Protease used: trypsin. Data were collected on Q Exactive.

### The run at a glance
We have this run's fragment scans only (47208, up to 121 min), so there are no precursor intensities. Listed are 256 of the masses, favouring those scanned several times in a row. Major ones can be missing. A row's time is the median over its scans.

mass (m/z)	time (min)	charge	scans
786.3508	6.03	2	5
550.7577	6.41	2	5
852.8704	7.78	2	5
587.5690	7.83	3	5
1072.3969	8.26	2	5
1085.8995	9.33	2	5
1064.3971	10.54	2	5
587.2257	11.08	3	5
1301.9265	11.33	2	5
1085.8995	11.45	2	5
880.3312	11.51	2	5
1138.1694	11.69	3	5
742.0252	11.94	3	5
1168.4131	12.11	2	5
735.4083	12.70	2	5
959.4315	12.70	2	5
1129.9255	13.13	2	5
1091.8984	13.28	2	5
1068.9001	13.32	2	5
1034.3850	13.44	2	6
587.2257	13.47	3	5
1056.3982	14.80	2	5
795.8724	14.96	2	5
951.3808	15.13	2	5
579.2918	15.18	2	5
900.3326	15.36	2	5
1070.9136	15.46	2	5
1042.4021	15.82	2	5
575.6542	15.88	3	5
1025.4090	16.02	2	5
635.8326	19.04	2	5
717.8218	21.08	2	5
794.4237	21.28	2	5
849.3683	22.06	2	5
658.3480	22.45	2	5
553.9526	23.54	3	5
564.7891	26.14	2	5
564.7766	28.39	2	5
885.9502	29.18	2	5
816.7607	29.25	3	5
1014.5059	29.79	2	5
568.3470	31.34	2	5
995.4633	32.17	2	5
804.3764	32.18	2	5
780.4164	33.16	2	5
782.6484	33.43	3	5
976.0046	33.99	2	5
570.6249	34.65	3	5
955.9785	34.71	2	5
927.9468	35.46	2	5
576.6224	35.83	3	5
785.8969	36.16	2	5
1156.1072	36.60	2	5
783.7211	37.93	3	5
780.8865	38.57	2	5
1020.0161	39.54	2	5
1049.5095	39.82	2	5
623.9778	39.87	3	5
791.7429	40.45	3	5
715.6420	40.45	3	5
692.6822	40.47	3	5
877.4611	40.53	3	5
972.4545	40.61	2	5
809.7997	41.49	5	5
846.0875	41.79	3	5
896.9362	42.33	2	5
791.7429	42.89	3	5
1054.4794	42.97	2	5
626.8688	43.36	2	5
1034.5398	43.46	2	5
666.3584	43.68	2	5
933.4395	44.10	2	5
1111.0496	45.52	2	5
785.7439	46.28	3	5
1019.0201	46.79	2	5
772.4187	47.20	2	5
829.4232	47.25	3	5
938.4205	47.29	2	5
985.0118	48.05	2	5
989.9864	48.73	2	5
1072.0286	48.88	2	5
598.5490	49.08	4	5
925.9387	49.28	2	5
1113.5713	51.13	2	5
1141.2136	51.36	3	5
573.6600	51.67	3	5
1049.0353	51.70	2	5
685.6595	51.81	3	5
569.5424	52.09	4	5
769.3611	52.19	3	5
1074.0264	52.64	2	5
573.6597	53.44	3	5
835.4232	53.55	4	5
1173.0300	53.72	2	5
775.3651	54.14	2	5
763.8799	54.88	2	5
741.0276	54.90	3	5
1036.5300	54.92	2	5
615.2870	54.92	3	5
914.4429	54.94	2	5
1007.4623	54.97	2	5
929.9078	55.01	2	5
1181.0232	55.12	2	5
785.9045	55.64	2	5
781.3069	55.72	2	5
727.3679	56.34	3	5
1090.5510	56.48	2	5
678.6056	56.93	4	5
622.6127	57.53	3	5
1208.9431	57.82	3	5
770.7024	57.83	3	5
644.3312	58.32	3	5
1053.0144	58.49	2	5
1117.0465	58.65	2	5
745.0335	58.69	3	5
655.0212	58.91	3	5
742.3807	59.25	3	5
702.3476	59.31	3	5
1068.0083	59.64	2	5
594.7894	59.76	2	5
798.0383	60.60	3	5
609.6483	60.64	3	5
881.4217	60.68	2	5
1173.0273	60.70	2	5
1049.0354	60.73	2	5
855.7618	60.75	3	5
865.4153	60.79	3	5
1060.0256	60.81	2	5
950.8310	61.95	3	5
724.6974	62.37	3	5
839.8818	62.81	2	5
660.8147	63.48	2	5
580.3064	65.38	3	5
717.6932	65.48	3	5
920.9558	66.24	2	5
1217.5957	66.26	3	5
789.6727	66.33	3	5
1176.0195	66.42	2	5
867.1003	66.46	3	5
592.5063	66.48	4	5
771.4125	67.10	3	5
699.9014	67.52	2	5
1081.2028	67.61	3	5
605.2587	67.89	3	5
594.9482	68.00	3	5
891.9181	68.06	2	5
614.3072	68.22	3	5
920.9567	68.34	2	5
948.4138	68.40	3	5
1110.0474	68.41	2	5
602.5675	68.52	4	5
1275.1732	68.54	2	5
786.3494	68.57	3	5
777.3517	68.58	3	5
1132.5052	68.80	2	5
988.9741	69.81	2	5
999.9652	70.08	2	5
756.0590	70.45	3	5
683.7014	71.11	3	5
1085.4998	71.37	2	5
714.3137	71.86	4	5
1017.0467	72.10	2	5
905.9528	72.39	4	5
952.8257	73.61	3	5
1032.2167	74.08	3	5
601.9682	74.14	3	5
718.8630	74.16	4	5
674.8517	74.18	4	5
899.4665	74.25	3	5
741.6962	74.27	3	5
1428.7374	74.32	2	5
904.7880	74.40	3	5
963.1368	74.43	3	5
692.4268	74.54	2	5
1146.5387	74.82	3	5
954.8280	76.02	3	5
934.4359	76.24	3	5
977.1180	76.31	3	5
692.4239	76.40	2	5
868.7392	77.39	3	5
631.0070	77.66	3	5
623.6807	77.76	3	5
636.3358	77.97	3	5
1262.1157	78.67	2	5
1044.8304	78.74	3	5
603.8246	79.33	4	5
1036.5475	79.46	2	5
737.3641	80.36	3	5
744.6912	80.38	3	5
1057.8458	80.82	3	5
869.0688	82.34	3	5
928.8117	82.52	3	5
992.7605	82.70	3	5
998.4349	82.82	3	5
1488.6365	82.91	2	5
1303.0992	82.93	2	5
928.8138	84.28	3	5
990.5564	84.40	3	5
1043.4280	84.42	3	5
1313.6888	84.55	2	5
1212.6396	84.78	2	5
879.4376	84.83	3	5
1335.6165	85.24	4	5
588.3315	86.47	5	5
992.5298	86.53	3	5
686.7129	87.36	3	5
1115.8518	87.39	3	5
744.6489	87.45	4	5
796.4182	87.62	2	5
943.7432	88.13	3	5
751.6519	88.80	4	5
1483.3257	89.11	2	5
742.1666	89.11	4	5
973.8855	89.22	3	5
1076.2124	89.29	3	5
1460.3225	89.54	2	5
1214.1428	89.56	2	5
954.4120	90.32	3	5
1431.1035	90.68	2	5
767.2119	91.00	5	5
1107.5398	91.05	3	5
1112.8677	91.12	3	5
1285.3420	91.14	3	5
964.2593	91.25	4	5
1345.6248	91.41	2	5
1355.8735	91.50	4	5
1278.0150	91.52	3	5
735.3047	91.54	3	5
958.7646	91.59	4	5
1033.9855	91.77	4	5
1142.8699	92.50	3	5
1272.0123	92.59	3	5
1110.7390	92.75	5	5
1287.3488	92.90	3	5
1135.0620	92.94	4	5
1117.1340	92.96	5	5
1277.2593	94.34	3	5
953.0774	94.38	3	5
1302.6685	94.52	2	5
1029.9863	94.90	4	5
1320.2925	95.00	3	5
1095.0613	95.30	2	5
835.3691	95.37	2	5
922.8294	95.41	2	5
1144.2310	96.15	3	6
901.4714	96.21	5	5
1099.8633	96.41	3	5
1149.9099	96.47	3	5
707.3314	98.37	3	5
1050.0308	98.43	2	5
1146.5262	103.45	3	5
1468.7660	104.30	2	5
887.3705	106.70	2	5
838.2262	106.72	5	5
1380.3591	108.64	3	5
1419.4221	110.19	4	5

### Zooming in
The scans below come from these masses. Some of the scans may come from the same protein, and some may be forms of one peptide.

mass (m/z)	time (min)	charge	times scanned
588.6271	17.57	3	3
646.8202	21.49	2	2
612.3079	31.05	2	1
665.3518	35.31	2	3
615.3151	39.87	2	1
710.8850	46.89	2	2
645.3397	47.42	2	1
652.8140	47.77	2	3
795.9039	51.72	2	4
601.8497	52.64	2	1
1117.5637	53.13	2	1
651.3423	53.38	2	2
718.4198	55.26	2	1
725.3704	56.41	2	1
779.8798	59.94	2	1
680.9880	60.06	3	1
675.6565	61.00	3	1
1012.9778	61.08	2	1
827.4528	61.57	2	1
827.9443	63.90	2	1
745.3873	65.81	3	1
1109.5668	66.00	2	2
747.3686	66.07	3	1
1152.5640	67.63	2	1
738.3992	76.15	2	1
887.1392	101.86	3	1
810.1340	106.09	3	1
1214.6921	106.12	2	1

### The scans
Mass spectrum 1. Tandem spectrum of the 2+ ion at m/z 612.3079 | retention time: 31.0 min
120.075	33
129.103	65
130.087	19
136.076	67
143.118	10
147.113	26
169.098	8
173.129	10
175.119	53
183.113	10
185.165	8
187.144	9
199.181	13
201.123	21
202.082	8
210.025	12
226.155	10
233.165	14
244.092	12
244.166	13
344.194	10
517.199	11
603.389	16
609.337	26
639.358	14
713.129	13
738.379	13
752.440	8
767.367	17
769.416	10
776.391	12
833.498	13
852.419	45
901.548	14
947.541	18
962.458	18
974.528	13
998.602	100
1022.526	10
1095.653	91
Fragment annotation:
- 175.12: y1
- 202.08: b3
- 609.34: y5
- 738.38: y6
- 852.42: y7
- 1022.53: y9
What it could be:
  SGGGLNESFTVR - fairly high

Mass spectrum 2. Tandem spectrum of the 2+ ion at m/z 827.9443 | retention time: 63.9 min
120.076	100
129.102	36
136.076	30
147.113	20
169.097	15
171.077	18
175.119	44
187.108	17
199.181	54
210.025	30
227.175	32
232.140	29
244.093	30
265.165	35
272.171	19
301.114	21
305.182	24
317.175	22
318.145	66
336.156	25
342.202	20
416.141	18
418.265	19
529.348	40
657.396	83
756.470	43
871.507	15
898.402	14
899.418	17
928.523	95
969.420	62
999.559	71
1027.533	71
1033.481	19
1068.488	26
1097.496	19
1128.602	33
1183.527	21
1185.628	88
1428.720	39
Fragment annotation:
- 175.12: y1
- 199.18: a2
- 227.18: b2
- 244.09: internal-AGD
- 301.11: internal-DQG
- 342.20: b3
- 529.35: y5
- 756.47: y7
- 871.51: y8
- 899.42: b9
- 928.52: y9
- 999.56: y10
- 1128.60: y11
- 1185.63: y12
- 1428.72: y14
What it could be:
  LLDQGQ(deam)AGDNIGALLR - high

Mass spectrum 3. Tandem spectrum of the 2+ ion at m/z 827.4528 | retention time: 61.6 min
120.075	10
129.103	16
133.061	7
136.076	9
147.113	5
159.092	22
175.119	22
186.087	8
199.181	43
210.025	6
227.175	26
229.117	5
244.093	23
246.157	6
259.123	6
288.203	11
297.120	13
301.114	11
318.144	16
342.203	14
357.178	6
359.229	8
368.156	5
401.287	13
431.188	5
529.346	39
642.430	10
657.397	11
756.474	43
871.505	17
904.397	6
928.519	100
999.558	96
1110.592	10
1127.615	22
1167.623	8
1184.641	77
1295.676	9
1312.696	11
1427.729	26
Compared with scan 2, this peptide measures about 0.98 Da lighter. The peaks in common include scan 2's b2, b3, y1, y5, y7, y8, y9 and y10. Shifted by that mass: scan 2's y11 to 1127.62, y12 to 1184.64, y14 to 1427.73.
Fragment annotation:
- 175.12: y1
- 186.09: internal-QG
- 199.18: a2
- 227.18: b2
- 229.12: internal-LD
- 244.09: internal-DQ
- 288.20: y2
- 301.11: internal-DQG
- 342.20: b3
- 357.18: internal-LDQ
- 401.29: y3
- 529.35: y5
- 642.43: y6
- 756.47: y7
- 871.51: y8
- 928.52: y9
- 999.56: y10
- 1110.59: y11-NH3
- 1127.62: y11
- 1167.62: y12-NH3
- 1184.64: y12
- 1295.68: y13-NH3
- 1312.70: y13
- 1427.73: y14
What it could be:
  LLDQGQAGDNIGALLR - high

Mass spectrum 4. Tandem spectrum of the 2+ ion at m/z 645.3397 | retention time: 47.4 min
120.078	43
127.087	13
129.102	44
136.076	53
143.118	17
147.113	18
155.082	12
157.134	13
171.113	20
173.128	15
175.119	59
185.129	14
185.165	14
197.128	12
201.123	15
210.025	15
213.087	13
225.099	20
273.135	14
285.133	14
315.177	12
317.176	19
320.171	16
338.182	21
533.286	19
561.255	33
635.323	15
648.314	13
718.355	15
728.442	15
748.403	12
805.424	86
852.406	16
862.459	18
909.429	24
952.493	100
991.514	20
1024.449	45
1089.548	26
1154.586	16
Fragment annotation:
- 143.12: internal-GL-CO
- 171.11: internal-GL
- 173.13: a2
- 175.12: y1
- 201.12: b2
- 225.10: internal-SH
- 285.13: internal-HF
- 320.17: b3-H2O
- 338.18: b3
- 635.32: y5
- 748.40: y6
- 805.42: y7
- 952.49: y8
- 1089.55: y9
What it could be:
  ISHFGLLEMSR - high

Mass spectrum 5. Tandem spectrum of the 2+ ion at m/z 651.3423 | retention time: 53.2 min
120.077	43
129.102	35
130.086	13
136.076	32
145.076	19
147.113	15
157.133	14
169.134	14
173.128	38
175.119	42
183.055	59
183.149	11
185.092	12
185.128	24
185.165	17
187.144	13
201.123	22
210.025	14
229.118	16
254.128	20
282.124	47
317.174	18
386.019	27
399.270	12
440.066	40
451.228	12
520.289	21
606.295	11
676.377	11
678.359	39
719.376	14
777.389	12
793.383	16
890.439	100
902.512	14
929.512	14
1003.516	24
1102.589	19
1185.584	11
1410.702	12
Fragment annotation:
- 129.10: y1-H2O
- 130.09: y1-NH3
- 147.11: y1
- 157.13: a2
- 185.13: b2
What it could be:
  LAVNWDDELVK - low

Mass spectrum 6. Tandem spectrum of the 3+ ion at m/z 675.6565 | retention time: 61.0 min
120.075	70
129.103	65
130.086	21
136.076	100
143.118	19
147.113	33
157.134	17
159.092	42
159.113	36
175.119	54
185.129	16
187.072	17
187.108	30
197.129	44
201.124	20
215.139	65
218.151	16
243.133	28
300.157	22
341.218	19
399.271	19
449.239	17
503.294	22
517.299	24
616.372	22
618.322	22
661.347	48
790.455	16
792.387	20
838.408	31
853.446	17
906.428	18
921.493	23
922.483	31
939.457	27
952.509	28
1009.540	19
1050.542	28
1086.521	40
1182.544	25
Fragment annotation:
- 175.12: y1
- 215.14: a2
- 243.13: b2
- 661.35: y6
- 792.39: y7
- 906.43: y8
- 939.46: y16-H2O++
- 1182.54: y10
What it could be:
  EIELDDKFENMGAQMVR - fairly high

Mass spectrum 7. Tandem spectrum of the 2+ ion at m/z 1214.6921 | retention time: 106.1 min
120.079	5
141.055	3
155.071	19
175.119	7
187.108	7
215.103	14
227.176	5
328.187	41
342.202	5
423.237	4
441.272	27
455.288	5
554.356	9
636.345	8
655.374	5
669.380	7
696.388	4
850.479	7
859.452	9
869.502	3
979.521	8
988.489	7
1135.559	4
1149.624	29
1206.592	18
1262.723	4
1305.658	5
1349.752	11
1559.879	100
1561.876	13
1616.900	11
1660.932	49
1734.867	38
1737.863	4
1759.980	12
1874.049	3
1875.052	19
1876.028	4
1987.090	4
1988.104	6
Fragment annotation:
- 120.08: imm(F)
- 175.12: y1
- 187.11: a2
- 215.10: b2
- 227.18: internal-LL
- 328.19: b3
- 342.20: internal-LLD
- 423.24: y3
- 441.27: b4
- 455.29: internal-LLLD
- 554.36: b5
- 636.35: y6
- 669.38: b6
- 850.48: y8
- 869.50: b8
- 979.52: y9
- 1149.62: y11
- 1262.72: y12
- 1349.75: y13
- 1559.88: y15
- 1660.93: y16
- 1759.98: y17
- 1875.05: y18
- 1988.10: y19
What it could be:
  DVLLLDVTPLSLGIETLGGVFTR - high

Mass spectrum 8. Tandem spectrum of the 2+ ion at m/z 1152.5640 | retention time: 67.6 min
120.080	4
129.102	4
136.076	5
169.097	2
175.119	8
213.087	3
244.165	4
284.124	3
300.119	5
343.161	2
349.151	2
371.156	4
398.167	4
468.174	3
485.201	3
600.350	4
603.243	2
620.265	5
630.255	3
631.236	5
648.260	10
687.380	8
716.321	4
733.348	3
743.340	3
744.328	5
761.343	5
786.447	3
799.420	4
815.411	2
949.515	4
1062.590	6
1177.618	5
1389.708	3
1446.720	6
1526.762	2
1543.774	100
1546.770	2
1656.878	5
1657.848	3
Fragment annotation:
- 136.08: imm(Y)
- 175.12: y1
- 213.09: internal-PD
- 284.12: internal-PDA
- 300.12: b3
- 343.16: a4
- 349.15: internal-ANY
- 371.16: b4
- 398.17: internal-PDAN
- 468.17: b5-NH3
- 485.20: b5
- 600.35: y5
- 620.27: a6
- 630.26: b6-H2O
- 631.24: b6-NH3
- 648.26: b6
- 687.38: y6
- 733.35: a7
- 743.34: b7-H2O
- 744.33: b7-NH3
- 761.34: b7
- 786.45: y7
- 949.52: y8
- 1062.59: y9
- 1177.62: y10
- 1389.71: y12
- 1446.72: y13
- 1526.76: y14-NH3
- 1543.77: y14
- 1656.88: y15
What it could be:
  SPDANYLPGPDDIYVSPSQIR - high

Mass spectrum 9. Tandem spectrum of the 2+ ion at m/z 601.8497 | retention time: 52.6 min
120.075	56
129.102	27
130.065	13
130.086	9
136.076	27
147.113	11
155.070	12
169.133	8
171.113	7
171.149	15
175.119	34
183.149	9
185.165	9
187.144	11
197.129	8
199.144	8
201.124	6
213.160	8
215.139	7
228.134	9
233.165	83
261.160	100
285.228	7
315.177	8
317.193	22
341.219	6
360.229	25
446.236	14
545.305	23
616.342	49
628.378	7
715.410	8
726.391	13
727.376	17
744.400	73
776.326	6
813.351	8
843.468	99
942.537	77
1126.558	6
Fragment annotation:
- 171.11: internal-AV
- 171.15: internal-VV-CO
- 175.12: y1
- 185.17: internal-LV-CO
- 199.14: internal-VV
- 213.16: internal-LV
- 228.13: internal-VQ
- 233.17: a2
- 261.16: b2
- 317.19: y3
- 360.23: b3
- 446.24: y4
- 545.31: y5
- 616.34: y6
- 726.39: y7-H2O
- 727.38: y7-NH3
- 744.40: y7
- 843.47: y8
- 942.54: y9
What it could be:
  FLVVQAVEAAR - high

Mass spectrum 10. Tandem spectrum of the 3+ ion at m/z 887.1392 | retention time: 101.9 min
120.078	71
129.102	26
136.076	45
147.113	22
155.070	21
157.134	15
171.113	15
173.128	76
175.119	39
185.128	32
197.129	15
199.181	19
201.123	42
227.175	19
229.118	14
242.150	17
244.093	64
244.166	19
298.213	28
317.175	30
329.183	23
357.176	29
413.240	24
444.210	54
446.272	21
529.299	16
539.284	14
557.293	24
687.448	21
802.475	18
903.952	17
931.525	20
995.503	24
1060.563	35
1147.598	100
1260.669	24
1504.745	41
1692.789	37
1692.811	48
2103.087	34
Fragment annotation:
- 157.13: a2
- 175.12: y1
- 185.13: b2
- 298.21: internal-IIA
- 357.18: internal-LQD
- 413.24: internal-DIIA
- 446.27: y4
- 687.45: y6
- 802.48: y7
- 931.53: y8
- 1060.56: y9
- 1147.60: y10
- 1260.67: y11
- 1504.75: y13
What it could be:
  ALQDIIAILGM(ox)DELSEEDKLTVAR - fairly high

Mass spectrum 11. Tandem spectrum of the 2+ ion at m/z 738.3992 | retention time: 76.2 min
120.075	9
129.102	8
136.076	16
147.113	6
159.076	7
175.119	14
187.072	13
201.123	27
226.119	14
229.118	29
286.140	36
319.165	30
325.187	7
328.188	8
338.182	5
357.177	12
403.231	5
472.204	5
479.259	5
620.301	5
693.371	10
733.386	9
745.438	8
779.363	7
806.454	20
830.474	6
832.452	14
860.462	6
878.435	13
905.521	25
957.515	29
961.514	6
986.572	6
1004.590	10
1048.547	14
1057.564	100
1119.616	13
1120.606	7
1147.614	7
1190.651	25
Fragment annotation:
- 136.08: imm(Y)
- 159.08: a2
- 175.12: y1
- 187.07: b2
- 286.14: b3
- 338.18: y2
- 357.18: b4
- 472.20: b5
- 693.37: y5
- 806.45: y6
- 905.52: y7
- 1004.59: y8
- 1119.62: y9
- 1120.61: b11-H2O
- 1190.65: y10
What it could be:
  DAVADVVLNQLYR - high

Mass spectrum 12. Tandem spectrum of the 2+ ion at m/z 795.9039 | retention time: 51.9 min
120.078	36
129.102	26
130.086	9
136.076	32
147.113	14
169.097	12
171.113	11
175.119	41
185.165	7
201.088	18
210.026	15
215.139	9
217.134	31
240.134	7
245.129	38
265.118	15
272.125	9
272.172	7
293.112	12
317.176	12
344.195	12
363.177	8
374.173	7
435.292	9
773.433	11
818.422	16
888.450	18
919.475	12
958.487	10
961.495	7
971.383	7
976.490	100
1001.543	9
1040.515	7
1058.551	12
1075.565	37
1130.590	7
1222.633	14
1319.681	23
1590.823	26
Fragment annotation:
- 169.10: internal-AP
- 171.11: internal-VA
- 175.12: y1
- 201.09: b2
- 217.13: internal-PF-CO
- 245.13: internal-PF
- 272.13: b3
- 344.20: internal-PFV
- 818.42: y8
- 919.48: y9
- 958.49: y10-H2O
- 976.49: y10
- 1075.57: y11
- 1222.63: y12
- 1319.68: y13
What it could be:
  AEAPFVGTGMEGVVAR - high

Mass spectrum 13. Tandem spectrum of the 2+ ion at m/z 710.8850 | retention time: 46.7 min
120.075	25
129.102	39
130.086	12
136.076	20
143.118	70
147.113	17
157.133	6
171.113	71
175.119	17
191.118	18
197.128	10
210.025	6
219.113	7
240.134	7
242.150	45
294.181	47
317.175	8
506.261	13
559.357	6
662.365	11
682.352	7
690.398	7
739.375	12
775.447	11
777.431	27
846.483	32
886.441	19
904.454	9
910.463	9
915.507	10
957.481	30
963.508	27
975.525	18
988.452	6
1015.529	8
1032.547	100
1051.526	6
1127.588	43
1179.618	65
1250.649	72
Fragment annotation:
- 129.10: y1-H2O
- 130.09: y1-NH3
- 143.12: a2
- 147.11: y1
- 171.11: b2
- 191.12: internal-AF-CO
- 219.11: internal-AF
- 242.15: b3
- 294.18: y2
- 506.26: y4
- 662.37: y5
- 775.45: y6
- 846.48: y7
- 915.51: b9
- 975.53: y8
- 1015.53: y9-NH3
- 1032.55: y9
- 1127.59: b11
- 1179.62: y10
- 1250.65: y11
What it could be:
  AVAFGEALRPDFK - high

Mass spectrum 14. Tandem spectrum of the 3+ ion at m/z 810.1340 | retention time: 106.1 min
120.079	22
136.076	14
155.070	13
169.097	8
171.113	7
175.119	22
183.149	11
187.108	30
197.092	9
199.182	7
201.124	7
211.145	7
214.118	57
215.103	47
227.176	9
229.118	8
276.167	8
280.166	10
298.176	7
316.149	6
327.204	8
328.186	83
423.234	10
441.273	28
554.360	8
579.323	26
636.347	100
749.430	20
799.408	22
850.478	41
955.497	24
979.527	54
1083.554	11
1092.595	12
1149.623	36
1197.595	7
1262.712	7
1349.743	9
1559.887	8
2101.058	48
The same neutral mass as scan 7, at another charge and at about the same time. Shared peaks include scan 7's y3, y6, y8, y9, y11, y12, y13 and y15.
Fragment annotation:
- 120.08: imm(F)
- 171.11: internal-LG
- 175.12: y1
- 183.15: internal-PL-CO
- 187.11: a2
- 197.09: b2-H2O
- 199.18: internal-LL-CO
- 201.12: internal-VT
- 211.15: internal-PL
- 214.12: internal-GGV
- 215.10: b2
- 227.18: internal-LL
- 229.12: internal-LD
- 276.17: y2
- 280.17: internal-VTP-H2O
- 298.18: internal-VTP
- 316.15: internal-DVT
- 327.20: internal-LGGV
- 328.19: b3
- 423.23: y3
- 441.27: b4
- 554.36: b5
- 579.32: y5
- 636.35: y6
- 749.43: y7
- 850.48: y8
- 979.53: y9
- 1092.60: y10
- 1149.62: y11
- 1262.71: y12
- 1349.74: y13
- 1559.89: y15
What it could be:
  DVLLLDVTPLSLGIETLGGVFTR - high

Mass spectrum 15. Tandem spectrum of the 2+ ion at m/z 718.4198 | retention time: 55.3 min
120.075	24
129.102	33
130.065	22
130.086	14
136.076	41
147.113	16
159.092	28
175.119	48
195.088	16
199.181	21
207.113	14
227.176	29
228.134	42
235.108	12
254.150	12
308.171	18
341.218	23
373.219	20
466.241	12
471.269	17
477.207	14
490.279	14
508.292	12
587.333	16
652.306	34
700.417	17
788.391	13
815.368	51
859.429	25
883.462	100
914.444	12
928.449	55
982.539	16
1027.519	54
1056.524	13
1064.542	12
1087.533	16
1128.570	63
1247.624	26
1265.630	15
Fragment annotation:
- 175.12: y1
- 199.18: a2
- 227.18: b2
- 254.15: internal-VPG
- 341.22: internal-LVQ
- 373.22: y3
- 883.46: y8
- 982.54: y9
What it could be:
  ILVQVPGLQDPTR - fairly high

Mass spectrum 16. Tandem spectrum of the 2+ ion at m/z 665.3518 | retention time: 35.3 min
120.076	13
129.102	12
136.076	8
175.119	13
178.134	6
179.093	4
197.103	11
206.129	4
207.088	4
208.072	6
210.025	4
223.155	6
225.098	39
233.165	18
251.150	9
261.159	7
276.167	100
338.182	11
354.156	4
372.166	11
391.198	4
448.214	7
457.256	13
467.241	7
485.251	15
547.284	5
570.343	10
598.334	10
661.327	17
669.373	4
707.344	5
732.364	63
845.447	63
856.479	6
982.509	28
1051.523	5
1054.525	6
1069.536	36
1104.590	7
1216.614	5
Fragment annotation:
- 175.12: y1
- 197.10: internal-SH-CO
- 207.09: internal-SH-H2O
- 223.16: internal-HL-CO
- 225.10: internal-SH
- 233.17: a2
- 251.15: internal-HL
- 261.16: b2
- 276.17: y2
- 338.18: internal-SHL
- 354.16: internal-FSH-H2O
- 372.17: internal-FSH
- 391.20: y3
- 448.21: y4
- 457.26: a4
- 467.24: b4-H2O
- 485.25: b4
- 547.28: y5
- 570.34: a5
- 598.33: b5
- 661.33: y6
- 669.37: b6
- 732.36: y7
- 845.45: y8
- 982.51: y9
- 1051.52: y10-H2O
- 1054.53: b10
- 1069.54: y10
- 1216.61: y11
What it could be:
  LFSHLANVGDTR - high

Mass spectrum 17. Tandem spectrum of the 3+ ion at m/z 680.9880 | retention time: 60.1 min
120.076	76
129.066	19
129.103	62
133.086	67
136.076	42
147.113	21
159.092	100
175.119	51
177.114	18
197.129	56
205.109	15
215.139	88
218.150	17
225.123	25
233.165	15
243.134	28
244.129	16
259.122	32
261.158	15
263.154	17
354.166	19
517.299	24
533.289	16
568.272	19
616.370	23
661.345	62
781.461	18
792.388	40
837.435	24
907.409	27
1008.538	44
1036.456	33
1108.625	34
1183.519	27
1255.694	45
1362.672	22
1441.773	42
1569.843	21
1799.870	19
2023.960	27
Against scan 6, the neutral mass is about 15.99 Da heavier. Shared peaks include scan 6's b2, y1 and y6.
Fragment annotation:
- 175.12: y1
- 215.14: a2
- 225.12: b2-H2O
- 243.13: b2
- 354.17: b3-H2O
- 533.29: y4
- 661.35: y6
What it could be:
  EIELDDKFENM(ox)GAQMVR - fairly high

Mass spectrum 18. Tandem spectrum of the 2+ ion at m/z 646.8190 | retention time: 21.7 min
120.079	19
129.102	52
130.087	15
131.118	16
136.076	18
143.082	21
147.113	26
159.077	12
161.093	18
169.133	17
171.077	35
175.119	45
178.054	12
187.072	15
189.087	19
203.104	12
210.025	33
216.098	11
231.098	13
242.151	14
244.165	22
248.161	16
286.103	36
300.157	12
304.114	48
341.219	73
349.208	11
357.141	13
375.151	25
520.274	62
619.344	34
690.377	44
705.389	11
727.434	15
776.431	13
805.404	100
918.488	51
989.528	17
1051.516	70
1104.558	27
Fragment annotation:
- 129.10: y1-H2O
- 130.09: y1-NH3
- 147.11: y1
- 159.08: internal-DA-CO
- 161.09: a2
- 171.08: b2-H2O
- 187.07: internal-DA
- 189.09: b2
- 203.10: internal-TT
- 216.10: internal-NT
- 248.16: y2
- 286.10: b3-H2O
- 300.16: internal-DAL
- 304.11: b3
- 349.21: y3
- 357.14: b4-H2O
- 375.15: b4
- 520.27: y5
- 619.34: y6
- 690.38: y7
- 805.40: y8
- 918.49: y9
- 989.53: y10
- 1104.56: y11
What it could be:
  STDALDAVGNTTK - high

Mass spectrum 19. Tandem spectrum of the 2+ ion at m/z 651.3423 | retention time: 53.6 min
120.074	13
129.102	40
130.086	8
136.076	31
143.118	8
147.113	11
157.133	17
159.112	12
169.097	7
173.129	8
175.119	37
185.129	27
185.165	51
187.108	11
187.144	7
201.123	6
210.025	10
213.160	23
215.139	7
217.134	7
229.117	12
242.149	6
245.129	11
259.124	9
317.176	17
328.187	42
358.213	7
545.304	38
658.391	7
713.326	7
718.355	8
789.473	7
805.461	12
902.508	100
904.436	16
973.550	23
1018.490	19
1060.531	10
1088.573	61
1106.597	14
Fragment annotation:
- 129.10: y1-H2O
- 130.09: y1-NH3
- 147.11: y1
- 157.13: a2
- 185.13: b2
- 718.36: y6
- 904.44: y7
- 1018.49: y8
What it could be:
  LAVNWDDELVK - fairly high

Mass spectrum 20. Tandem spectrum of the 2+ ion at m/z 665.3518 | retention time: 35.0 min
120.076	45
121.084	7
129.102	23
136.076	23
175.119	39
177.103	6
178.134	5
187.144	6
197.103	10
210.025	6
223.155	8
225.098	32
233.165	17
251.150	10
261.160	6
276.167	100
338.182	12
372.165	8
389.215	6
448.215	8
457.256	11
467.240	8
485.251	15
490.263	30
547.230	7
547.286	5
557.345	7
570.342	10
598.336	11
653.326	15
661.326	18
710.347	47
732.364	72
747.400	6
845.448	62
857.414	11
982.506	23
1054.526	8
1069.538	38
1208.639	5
The same precursor as scan 16 and at about the same time. Recurring here: that scan's y2, y4, y5, y6, y7, y8, y9 and y10.
Fragment annotation:
- 175.12: y1
- 197.10: internal-SH-CO
- 223.16: internal-HL-CO
- 225.10: internal-SH
- 233.17: a2
- 251.15: internal-HL
- 261.16: b2
- 276.17: y2
- 338.18: internal-SHL
- 372.17: internal-FSH
- 448.22: y4
- 457.26: a4
- 467.24: b4-H2O
- 485.25: b4
- 547.29: y5
- 570.34: a5
- 598.34: b5
- 661.33: y6
- 732.36: y7
- 845.45: y8
- 982.51: y9
- 1054.53: b10
- 1069.54: y10
What it could be:
  LFSHLANVGDTR - high

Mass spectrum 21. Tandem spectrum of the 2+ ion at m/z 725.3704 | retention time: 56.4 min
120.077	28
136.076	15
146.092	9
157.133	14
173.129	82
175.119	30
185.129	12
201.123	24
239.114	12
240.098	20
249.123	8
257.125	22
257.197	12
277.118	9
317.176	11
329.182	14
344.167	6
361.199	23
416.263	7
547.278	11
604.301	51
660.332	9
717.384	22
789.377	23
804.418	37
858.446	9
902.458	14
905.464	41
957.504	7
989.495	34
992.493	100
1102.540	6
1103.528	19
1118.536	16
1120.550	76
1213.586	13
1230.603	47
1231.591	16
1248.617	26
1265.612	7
Fragment annotation:
- 157.13: a2
- 175.12: y1
- 185.13: b2
- 416.26: y3
- 660.33: y5
- 789.38: y6
- 902.46: y7
- 989.50: y8
- 1118.54: y9
- 1265.61: y10
What it could be:
  ALFESIEEDQIR - high

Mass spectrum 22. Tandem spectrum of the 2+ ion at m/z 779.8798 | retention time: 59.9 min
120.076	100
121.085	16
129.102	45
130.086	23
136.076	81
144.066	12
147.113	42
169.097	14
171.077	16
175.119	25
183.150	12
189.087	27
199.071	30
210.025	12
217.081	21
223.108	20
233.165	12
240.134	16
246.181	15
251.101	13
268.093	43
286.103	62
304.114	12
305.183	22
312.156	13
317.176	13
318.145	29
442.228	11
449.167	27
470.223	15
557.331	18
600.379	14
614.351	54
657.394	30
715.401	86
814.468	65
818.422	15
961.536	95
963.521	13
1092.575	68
Fragment annotation:
- 129.10: y1-H2O
- 130.09: y1-NH3
- 136.08: imm(Y)
- 147.11: y1
- 189.09: a2
- 199.07: b2-H2O
- 217.08: b2
- 223.11: internal-SY-CO
- 246.18: y2
- 251.10: internal-SY
- 286.10: b3-H2O
- 304.11: b3
- 312.16: internal-PDV
- 449.17: b4-H2O
- 557.33: y5
- 614.35: y6
- 715.40: y7
- 814.47: y8
- 961.54: y9
- 1092.58: y10
What it could be:
  N(deam)TSYMFVTGPDVVK - high

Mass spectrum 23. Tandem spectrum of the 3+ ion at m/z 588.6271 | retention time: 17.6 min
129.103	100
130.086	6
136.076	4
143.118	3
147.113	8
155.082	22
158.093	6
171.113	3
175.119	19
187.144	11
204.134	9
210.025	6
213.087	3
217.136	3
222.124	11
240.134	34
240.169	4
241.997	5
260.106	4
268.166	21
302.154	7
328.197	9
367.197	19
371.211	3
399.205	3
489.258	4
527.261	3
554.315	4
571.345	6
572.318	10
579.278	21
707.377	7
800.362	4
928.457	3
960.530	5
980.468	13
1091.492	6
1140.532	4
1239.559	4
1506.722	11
Fragment annotation:
- 129.10: y1-H2O
- 130.09: y1-NH3
- 136.08: imm(Y)
- 147.11: y1
- 204.13: y2
- 240.13: b2-H2O
- 268.17: internal-PGI
- 302.15: internal-GIM
- 367.20: y3
- 399.21: internal-PGIM
- 527.26: internal-PGIMQ
- 579.28: y5
- 707.38: y6
- 980.47: y9
- 1091.49: y10-NH3
- 1239.56: y11
- 1506.72: y14
What it could be:
  EKPGIMQGTDKPDYGK - high

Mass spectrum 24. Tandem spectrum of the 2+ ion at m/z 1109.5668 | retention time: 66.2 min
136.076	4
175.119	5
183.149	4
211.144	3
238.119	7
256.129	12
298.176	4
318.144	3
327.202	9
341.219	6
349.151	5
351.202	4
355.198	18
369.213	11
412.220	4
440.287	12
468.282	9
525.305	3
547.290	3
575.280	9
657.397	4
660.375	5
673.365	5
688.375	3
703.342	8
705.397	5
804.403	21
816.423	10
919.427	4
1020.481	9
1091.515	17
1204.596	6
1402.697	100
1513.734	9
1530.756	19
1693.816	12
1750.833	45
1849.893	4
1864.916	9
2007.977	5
Fragment annotation:
- 136.08: imm(Y)
- 175.12: y1
- 183.15: a2
- 211.14: b2
- 238.12: internal-PSA-H2O
- 256.13: internal-PSA
- 298.18: b3
- 341.22: a4
- 349.15: internal-GYQ
- 351.20: b4-H2O
- 355.20: internal-PSAV
- 369.21: b4
- 412.22: internal-PSAVG
- 440.29: a5
- 468.28: b5
- 525.31: b6
- 575.28: internal-PSAVGY
- 660.38: a7
- 673.37: y6
- 688.38: b7
- 804.40: y7
- 816.42: b8
- 919.43: y8
- 1020.48: y9
- 1091.52: y10
- 1204.60: y11
- 1402.70: y13
- 1513.73: y14-NH3
- 1530.76: y14
- 1693.82: y15
- 1750.83: y16
- 1849.89: y17
- 2007.98: y19
What it could be:
  IPSAVGYQPTLATDMGALQER - high

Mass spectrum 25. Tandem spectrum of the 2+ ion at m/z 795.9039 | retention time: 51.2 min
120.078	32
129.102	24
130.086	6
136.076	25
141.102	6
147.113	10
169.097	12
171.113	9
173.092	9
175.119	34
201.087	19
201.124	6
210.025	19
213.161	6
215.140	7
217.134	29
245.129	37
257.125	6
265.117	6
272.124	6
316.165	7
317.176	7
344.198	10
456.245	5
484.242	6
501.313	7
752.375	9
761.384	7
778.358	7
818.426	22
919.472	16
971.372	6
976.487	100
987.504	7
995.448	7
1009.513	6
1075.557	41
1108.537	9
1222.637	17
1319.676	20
Same precursor as scan 12. Shared peaks include scan 12's b3, y1, y8, y9, y10, y11, y12 and y13.
Fragment annotation:
- 120.08: imm(F)
- 141.10: internal-AP-CO
- 169.10: internal-AP
- 171.11: internal-VA
- 173.09: a2
- 175.12: y1
- 201.09: b2
- 217.13: internal-PF-CO
- 245.13: internal-PF
- 272.12: b3
- 316.17: internal-APF
- 344.20: internal-PFV
- 501.31: y5
- 818.43: y8
- 919.47: y9
- 976.49: y10
- 1075.56: y11
- 1222.64: y12
- 1319.68: y13
What it could be:
  AEAPFVGTGMEGVVAR - high

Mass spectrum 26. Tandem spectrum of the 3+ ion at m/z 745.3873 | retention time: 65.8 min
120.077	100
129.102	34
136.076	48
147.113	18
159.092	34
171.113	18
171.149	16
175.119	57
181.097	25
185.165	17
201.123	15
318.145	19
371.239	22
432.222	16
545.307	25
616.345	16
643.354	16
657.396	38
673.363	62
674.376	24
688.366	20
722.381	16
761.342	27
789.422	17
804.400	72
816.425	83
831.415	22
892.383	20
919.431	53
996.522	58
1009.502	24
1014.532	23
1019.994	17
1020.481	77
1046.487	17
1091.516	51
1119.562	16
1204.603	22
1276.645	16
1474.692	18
Against scan 24, the neutral mass is about 16.02 Da heavier. The peaks in common include that scan's b8, y1, y6, y7, y8, y9, y10 and y11.
Fragment annotation:
- 136.08: imm(Y)
- 171.11: internal-AV
- 175.12: y1
- 432.22: y3
- 545.31: y4
- 616.35: y5
- 673.36: y6
- 688.37: b7
- 804.40: y7
- 816.43: b8
- 919.43: y8
- 1020.48: y9
- 1091.52: y10
- 1204.60: y11
What it could be:
  IPSAVGYQP(ox)TLATDMGALQER - fairly high

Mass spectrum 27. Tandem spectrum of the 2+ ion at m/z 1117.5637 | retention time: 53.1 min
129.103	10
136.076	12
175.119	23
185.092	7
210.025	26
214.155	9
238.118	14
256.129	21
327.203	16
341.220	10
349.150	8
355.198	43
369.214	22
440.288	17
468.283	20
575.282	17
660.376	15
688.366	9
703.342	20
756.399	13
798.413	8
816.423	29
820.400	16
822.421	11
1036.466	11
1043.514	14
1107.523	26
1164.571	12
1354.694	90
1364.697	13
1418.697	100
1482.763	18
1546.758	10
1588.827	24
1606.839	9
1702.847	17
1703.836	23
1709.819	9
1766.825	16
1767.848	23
The same neutral mass as scan 26, at another charge, but 13 min earlier. A modification may sit on another residue here, which would move the fragments between the two sites. The peaks in common include that scan's b7, b8 and y1.
Fragment annotation:
- 136.08: imm(Y)
- 175.12: y1
- 238.12: internal-PSA-H2O
- 256.13: internal-PSA
- 341.22: a4
- 349.15: internal-GYQ
- 355.20: internal-PSAV
- 369.21: b4
- 440.29: a5
- 468.28: b5
- 575.28: internal-PSAVGY
- 660.38: a7
- 688.37: b7
- 756.40: y7-CH4SO
- 798.41: b8-H2O
- 816.42: b8
- 820.40: y7
- 1036.47: y9
- 1043.51: y10-CH4SO
- 1107.52: y10
- 1354.69: y13-CH4SO
- 1418.70: y13
- 1482.76: y14-CH4SO
- 1546.76: y14
- 1702.85: y16-CH4SO
- 1709.82: y15
- 1766.83: y16
What it could be:
  IPSAVGYQPTLATDM(ox)GALQER - fairly high

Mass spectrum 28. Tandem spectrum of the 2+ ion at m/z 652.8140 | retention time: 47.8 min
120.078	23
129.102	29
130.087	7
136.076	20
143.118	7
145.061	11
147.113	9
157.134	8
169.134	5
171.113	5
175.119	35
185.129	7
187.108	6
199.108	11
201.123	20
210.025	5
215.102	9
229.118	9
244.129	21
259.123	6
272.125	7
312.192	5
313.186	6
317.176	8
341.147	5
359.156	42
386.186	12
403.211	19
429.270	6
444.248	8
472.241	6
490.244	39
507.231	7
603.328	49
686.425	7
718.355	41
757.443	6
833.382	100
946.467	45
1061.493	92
Fragment annotation:
- 129.10: y1-H2O
- 130.09: y1-NH3
- 145.06: b2
- 147.11: y1
- 244.13: y2-H2O
- 272.13: internal-GDV
- 341.15: b4-H2O
- 359.16: b4
- 444.25: a5
- 472.24: b5
- 833.38: y7
- 946.47: y8
What it could be:
  SGDVIAEIET(fo)DK - very low

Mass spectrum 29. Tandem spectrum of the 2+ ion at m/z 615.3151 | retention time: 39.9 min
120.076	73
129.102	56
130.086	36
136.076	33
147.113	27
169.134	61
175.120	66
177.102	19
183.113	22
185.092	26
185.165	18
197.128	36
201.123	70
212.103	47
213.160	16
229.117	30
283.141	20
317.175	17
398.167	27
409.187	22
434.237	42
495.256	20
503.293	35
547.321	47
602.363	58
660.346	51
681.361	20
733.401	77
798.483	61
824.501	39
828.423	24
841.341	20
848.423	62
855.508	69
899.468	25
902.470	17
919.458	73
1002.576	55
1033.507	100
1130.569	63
Fragment annotation:
- 169.13: a2
- 175.12: y1
- 197.13: b2
- 283.14: internal-PNA
- 398.17: internal-PNAD
- 434.24: y4
- 547.32: y5
- 733.40: y6
- 848.42: y7
- 919.46: y8
- 1033.51: y9
- 1130.57: y10
What it could be:
  VPNADWISATR - fairly high

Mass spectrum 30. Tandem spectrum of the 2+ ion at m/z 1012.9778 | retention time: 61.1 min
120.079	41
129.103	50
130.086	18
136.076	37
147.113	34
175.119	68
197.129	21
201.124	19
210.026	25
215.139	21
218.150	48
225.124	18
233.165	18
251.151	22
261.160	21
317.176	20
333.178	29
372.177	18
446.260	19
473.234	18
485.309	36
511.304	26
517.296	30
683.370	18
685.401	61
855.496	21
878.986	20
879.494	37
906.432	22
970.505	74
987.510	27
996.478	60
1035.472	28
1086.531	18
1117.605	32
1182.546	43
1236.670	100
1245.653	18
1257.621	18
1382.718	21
Same neutral mass as scan 6, in a different charge state and at about the same time. Recurring here: that scan's y1, y8 and y10.
Fragment annotation:
- 120.08: imm(F)
- 175.12: y1
- 215.14: a2
- 225.12: b2-H2O
- 372.18: b3
- 906.43: y8
- 1035.47: y9
- 1182.55: y10
What it could be:
  EIELDDKFENMGAQMVR - fairly high

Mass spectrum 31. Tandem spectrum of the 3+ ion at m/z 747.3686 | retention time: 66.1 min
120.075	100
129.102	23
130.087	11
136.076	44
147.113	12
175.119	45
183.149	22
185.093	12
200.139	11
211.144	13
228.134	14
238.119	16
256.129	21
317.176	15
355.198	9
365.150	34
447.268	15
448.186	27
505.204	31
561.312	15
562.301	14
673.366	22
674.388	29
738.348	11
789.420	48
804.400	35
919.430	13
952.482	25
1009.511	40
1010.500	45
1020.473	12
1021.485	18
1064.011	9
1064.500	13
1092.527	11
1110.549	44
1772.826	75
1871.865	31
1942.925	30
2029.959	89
Fragment annotation: none made
What it could be: no peptide assigned

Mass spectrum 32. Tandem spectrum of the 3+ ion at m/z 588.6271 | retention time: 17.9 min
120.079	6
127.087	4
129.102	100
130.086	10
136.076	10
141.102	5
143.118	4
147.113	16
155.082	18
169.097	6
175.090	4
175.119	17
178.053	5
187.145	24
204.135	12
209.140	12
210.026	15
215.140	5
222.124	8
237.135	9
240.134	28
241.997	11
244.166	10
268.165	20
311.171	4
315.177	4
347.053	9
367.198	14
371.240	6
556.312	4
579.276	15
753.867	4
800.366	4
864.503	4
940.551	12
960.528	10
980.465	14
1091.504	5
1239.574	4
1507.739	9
The same precursor as scan 23 and at about the same time. Shared peaks include that scan's y1, y2, y3, y5, y9 and y11.
Fragment annotation:
- 129.10: y1-H2O
- 130.09: y1-NH3
- 136.08: imm(Y)
- 147.11: y1
- 169.10: b3-H2O++
- 204.14: y2
- 240.13: b2-H2O
- 268.17: internal-PGI
- 367.20: y3
- 579.28: y5
- 753.87: y14++
- 980.47: y9
- 1091.50: y10-NH3
- 1239.57: y11
What it could be:
  EKPGIMQGTDKPDYGK - fairly high

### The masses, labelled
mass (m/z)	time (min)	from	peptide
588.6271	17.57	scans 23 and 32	EKPGIMQGTDKPDYGK
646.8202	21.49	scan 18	STDALDAVGNTTK
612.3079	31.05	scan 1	SGGGLNESFTVR
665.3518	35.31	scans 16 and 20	LFSHLANVGDTR
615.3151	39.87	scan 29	VPNADWISATR
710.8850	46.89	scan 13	AVAFGEALRPDFK
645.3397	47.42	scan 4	ISHFGLLEMSR
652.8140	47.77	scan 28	SGDVIAEIET(fo)DK (only a guess)
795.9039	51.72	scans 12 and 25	AEAPFVGTGMEGVVAR
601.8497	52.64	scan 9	FLVVQAVEAAR
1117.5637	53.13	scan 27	IPSAVGYQPTLATDM(ox)GALQER
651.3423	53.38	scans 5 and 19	LAVNWDDELVK
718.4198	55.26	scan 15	ILVQVPGLQDPTR
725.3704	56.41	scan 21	ALFESIEEDQIR
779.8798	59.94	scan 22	N(deam)TSYMFVTGPDVVK
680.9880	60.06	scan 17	EIELDDKFENM(ox)GAQMVR
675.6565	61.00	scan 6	EIELDDKFENMGAQMVR
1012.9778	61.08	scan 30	EIELDDKFENMGAQMVR
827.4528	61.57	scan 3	LLDQGQAGDNIGALLR
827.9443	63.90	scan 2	LLDQGQ(deam)AGDNIGALLR
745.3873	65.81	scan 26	IPSAVGYQP(ox)TLATDMGALQER
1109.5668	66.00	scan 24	IPSAVGYQPTLATDMGALQER
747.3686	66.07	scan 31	unlabelled
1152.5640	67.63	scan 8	SPDANYLPGPDDIYVSPSQIR
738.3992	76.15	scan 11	DAVADVVLNQLYR
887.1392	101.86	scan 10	ALQDIIAILGM(ox)DELSEEDKLTVAR
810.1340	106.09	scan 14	DVLLLDVTPLSLGIETLGGVFTR
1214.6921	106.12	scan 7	DVLLLDVTPLSLGIETLGGVFTR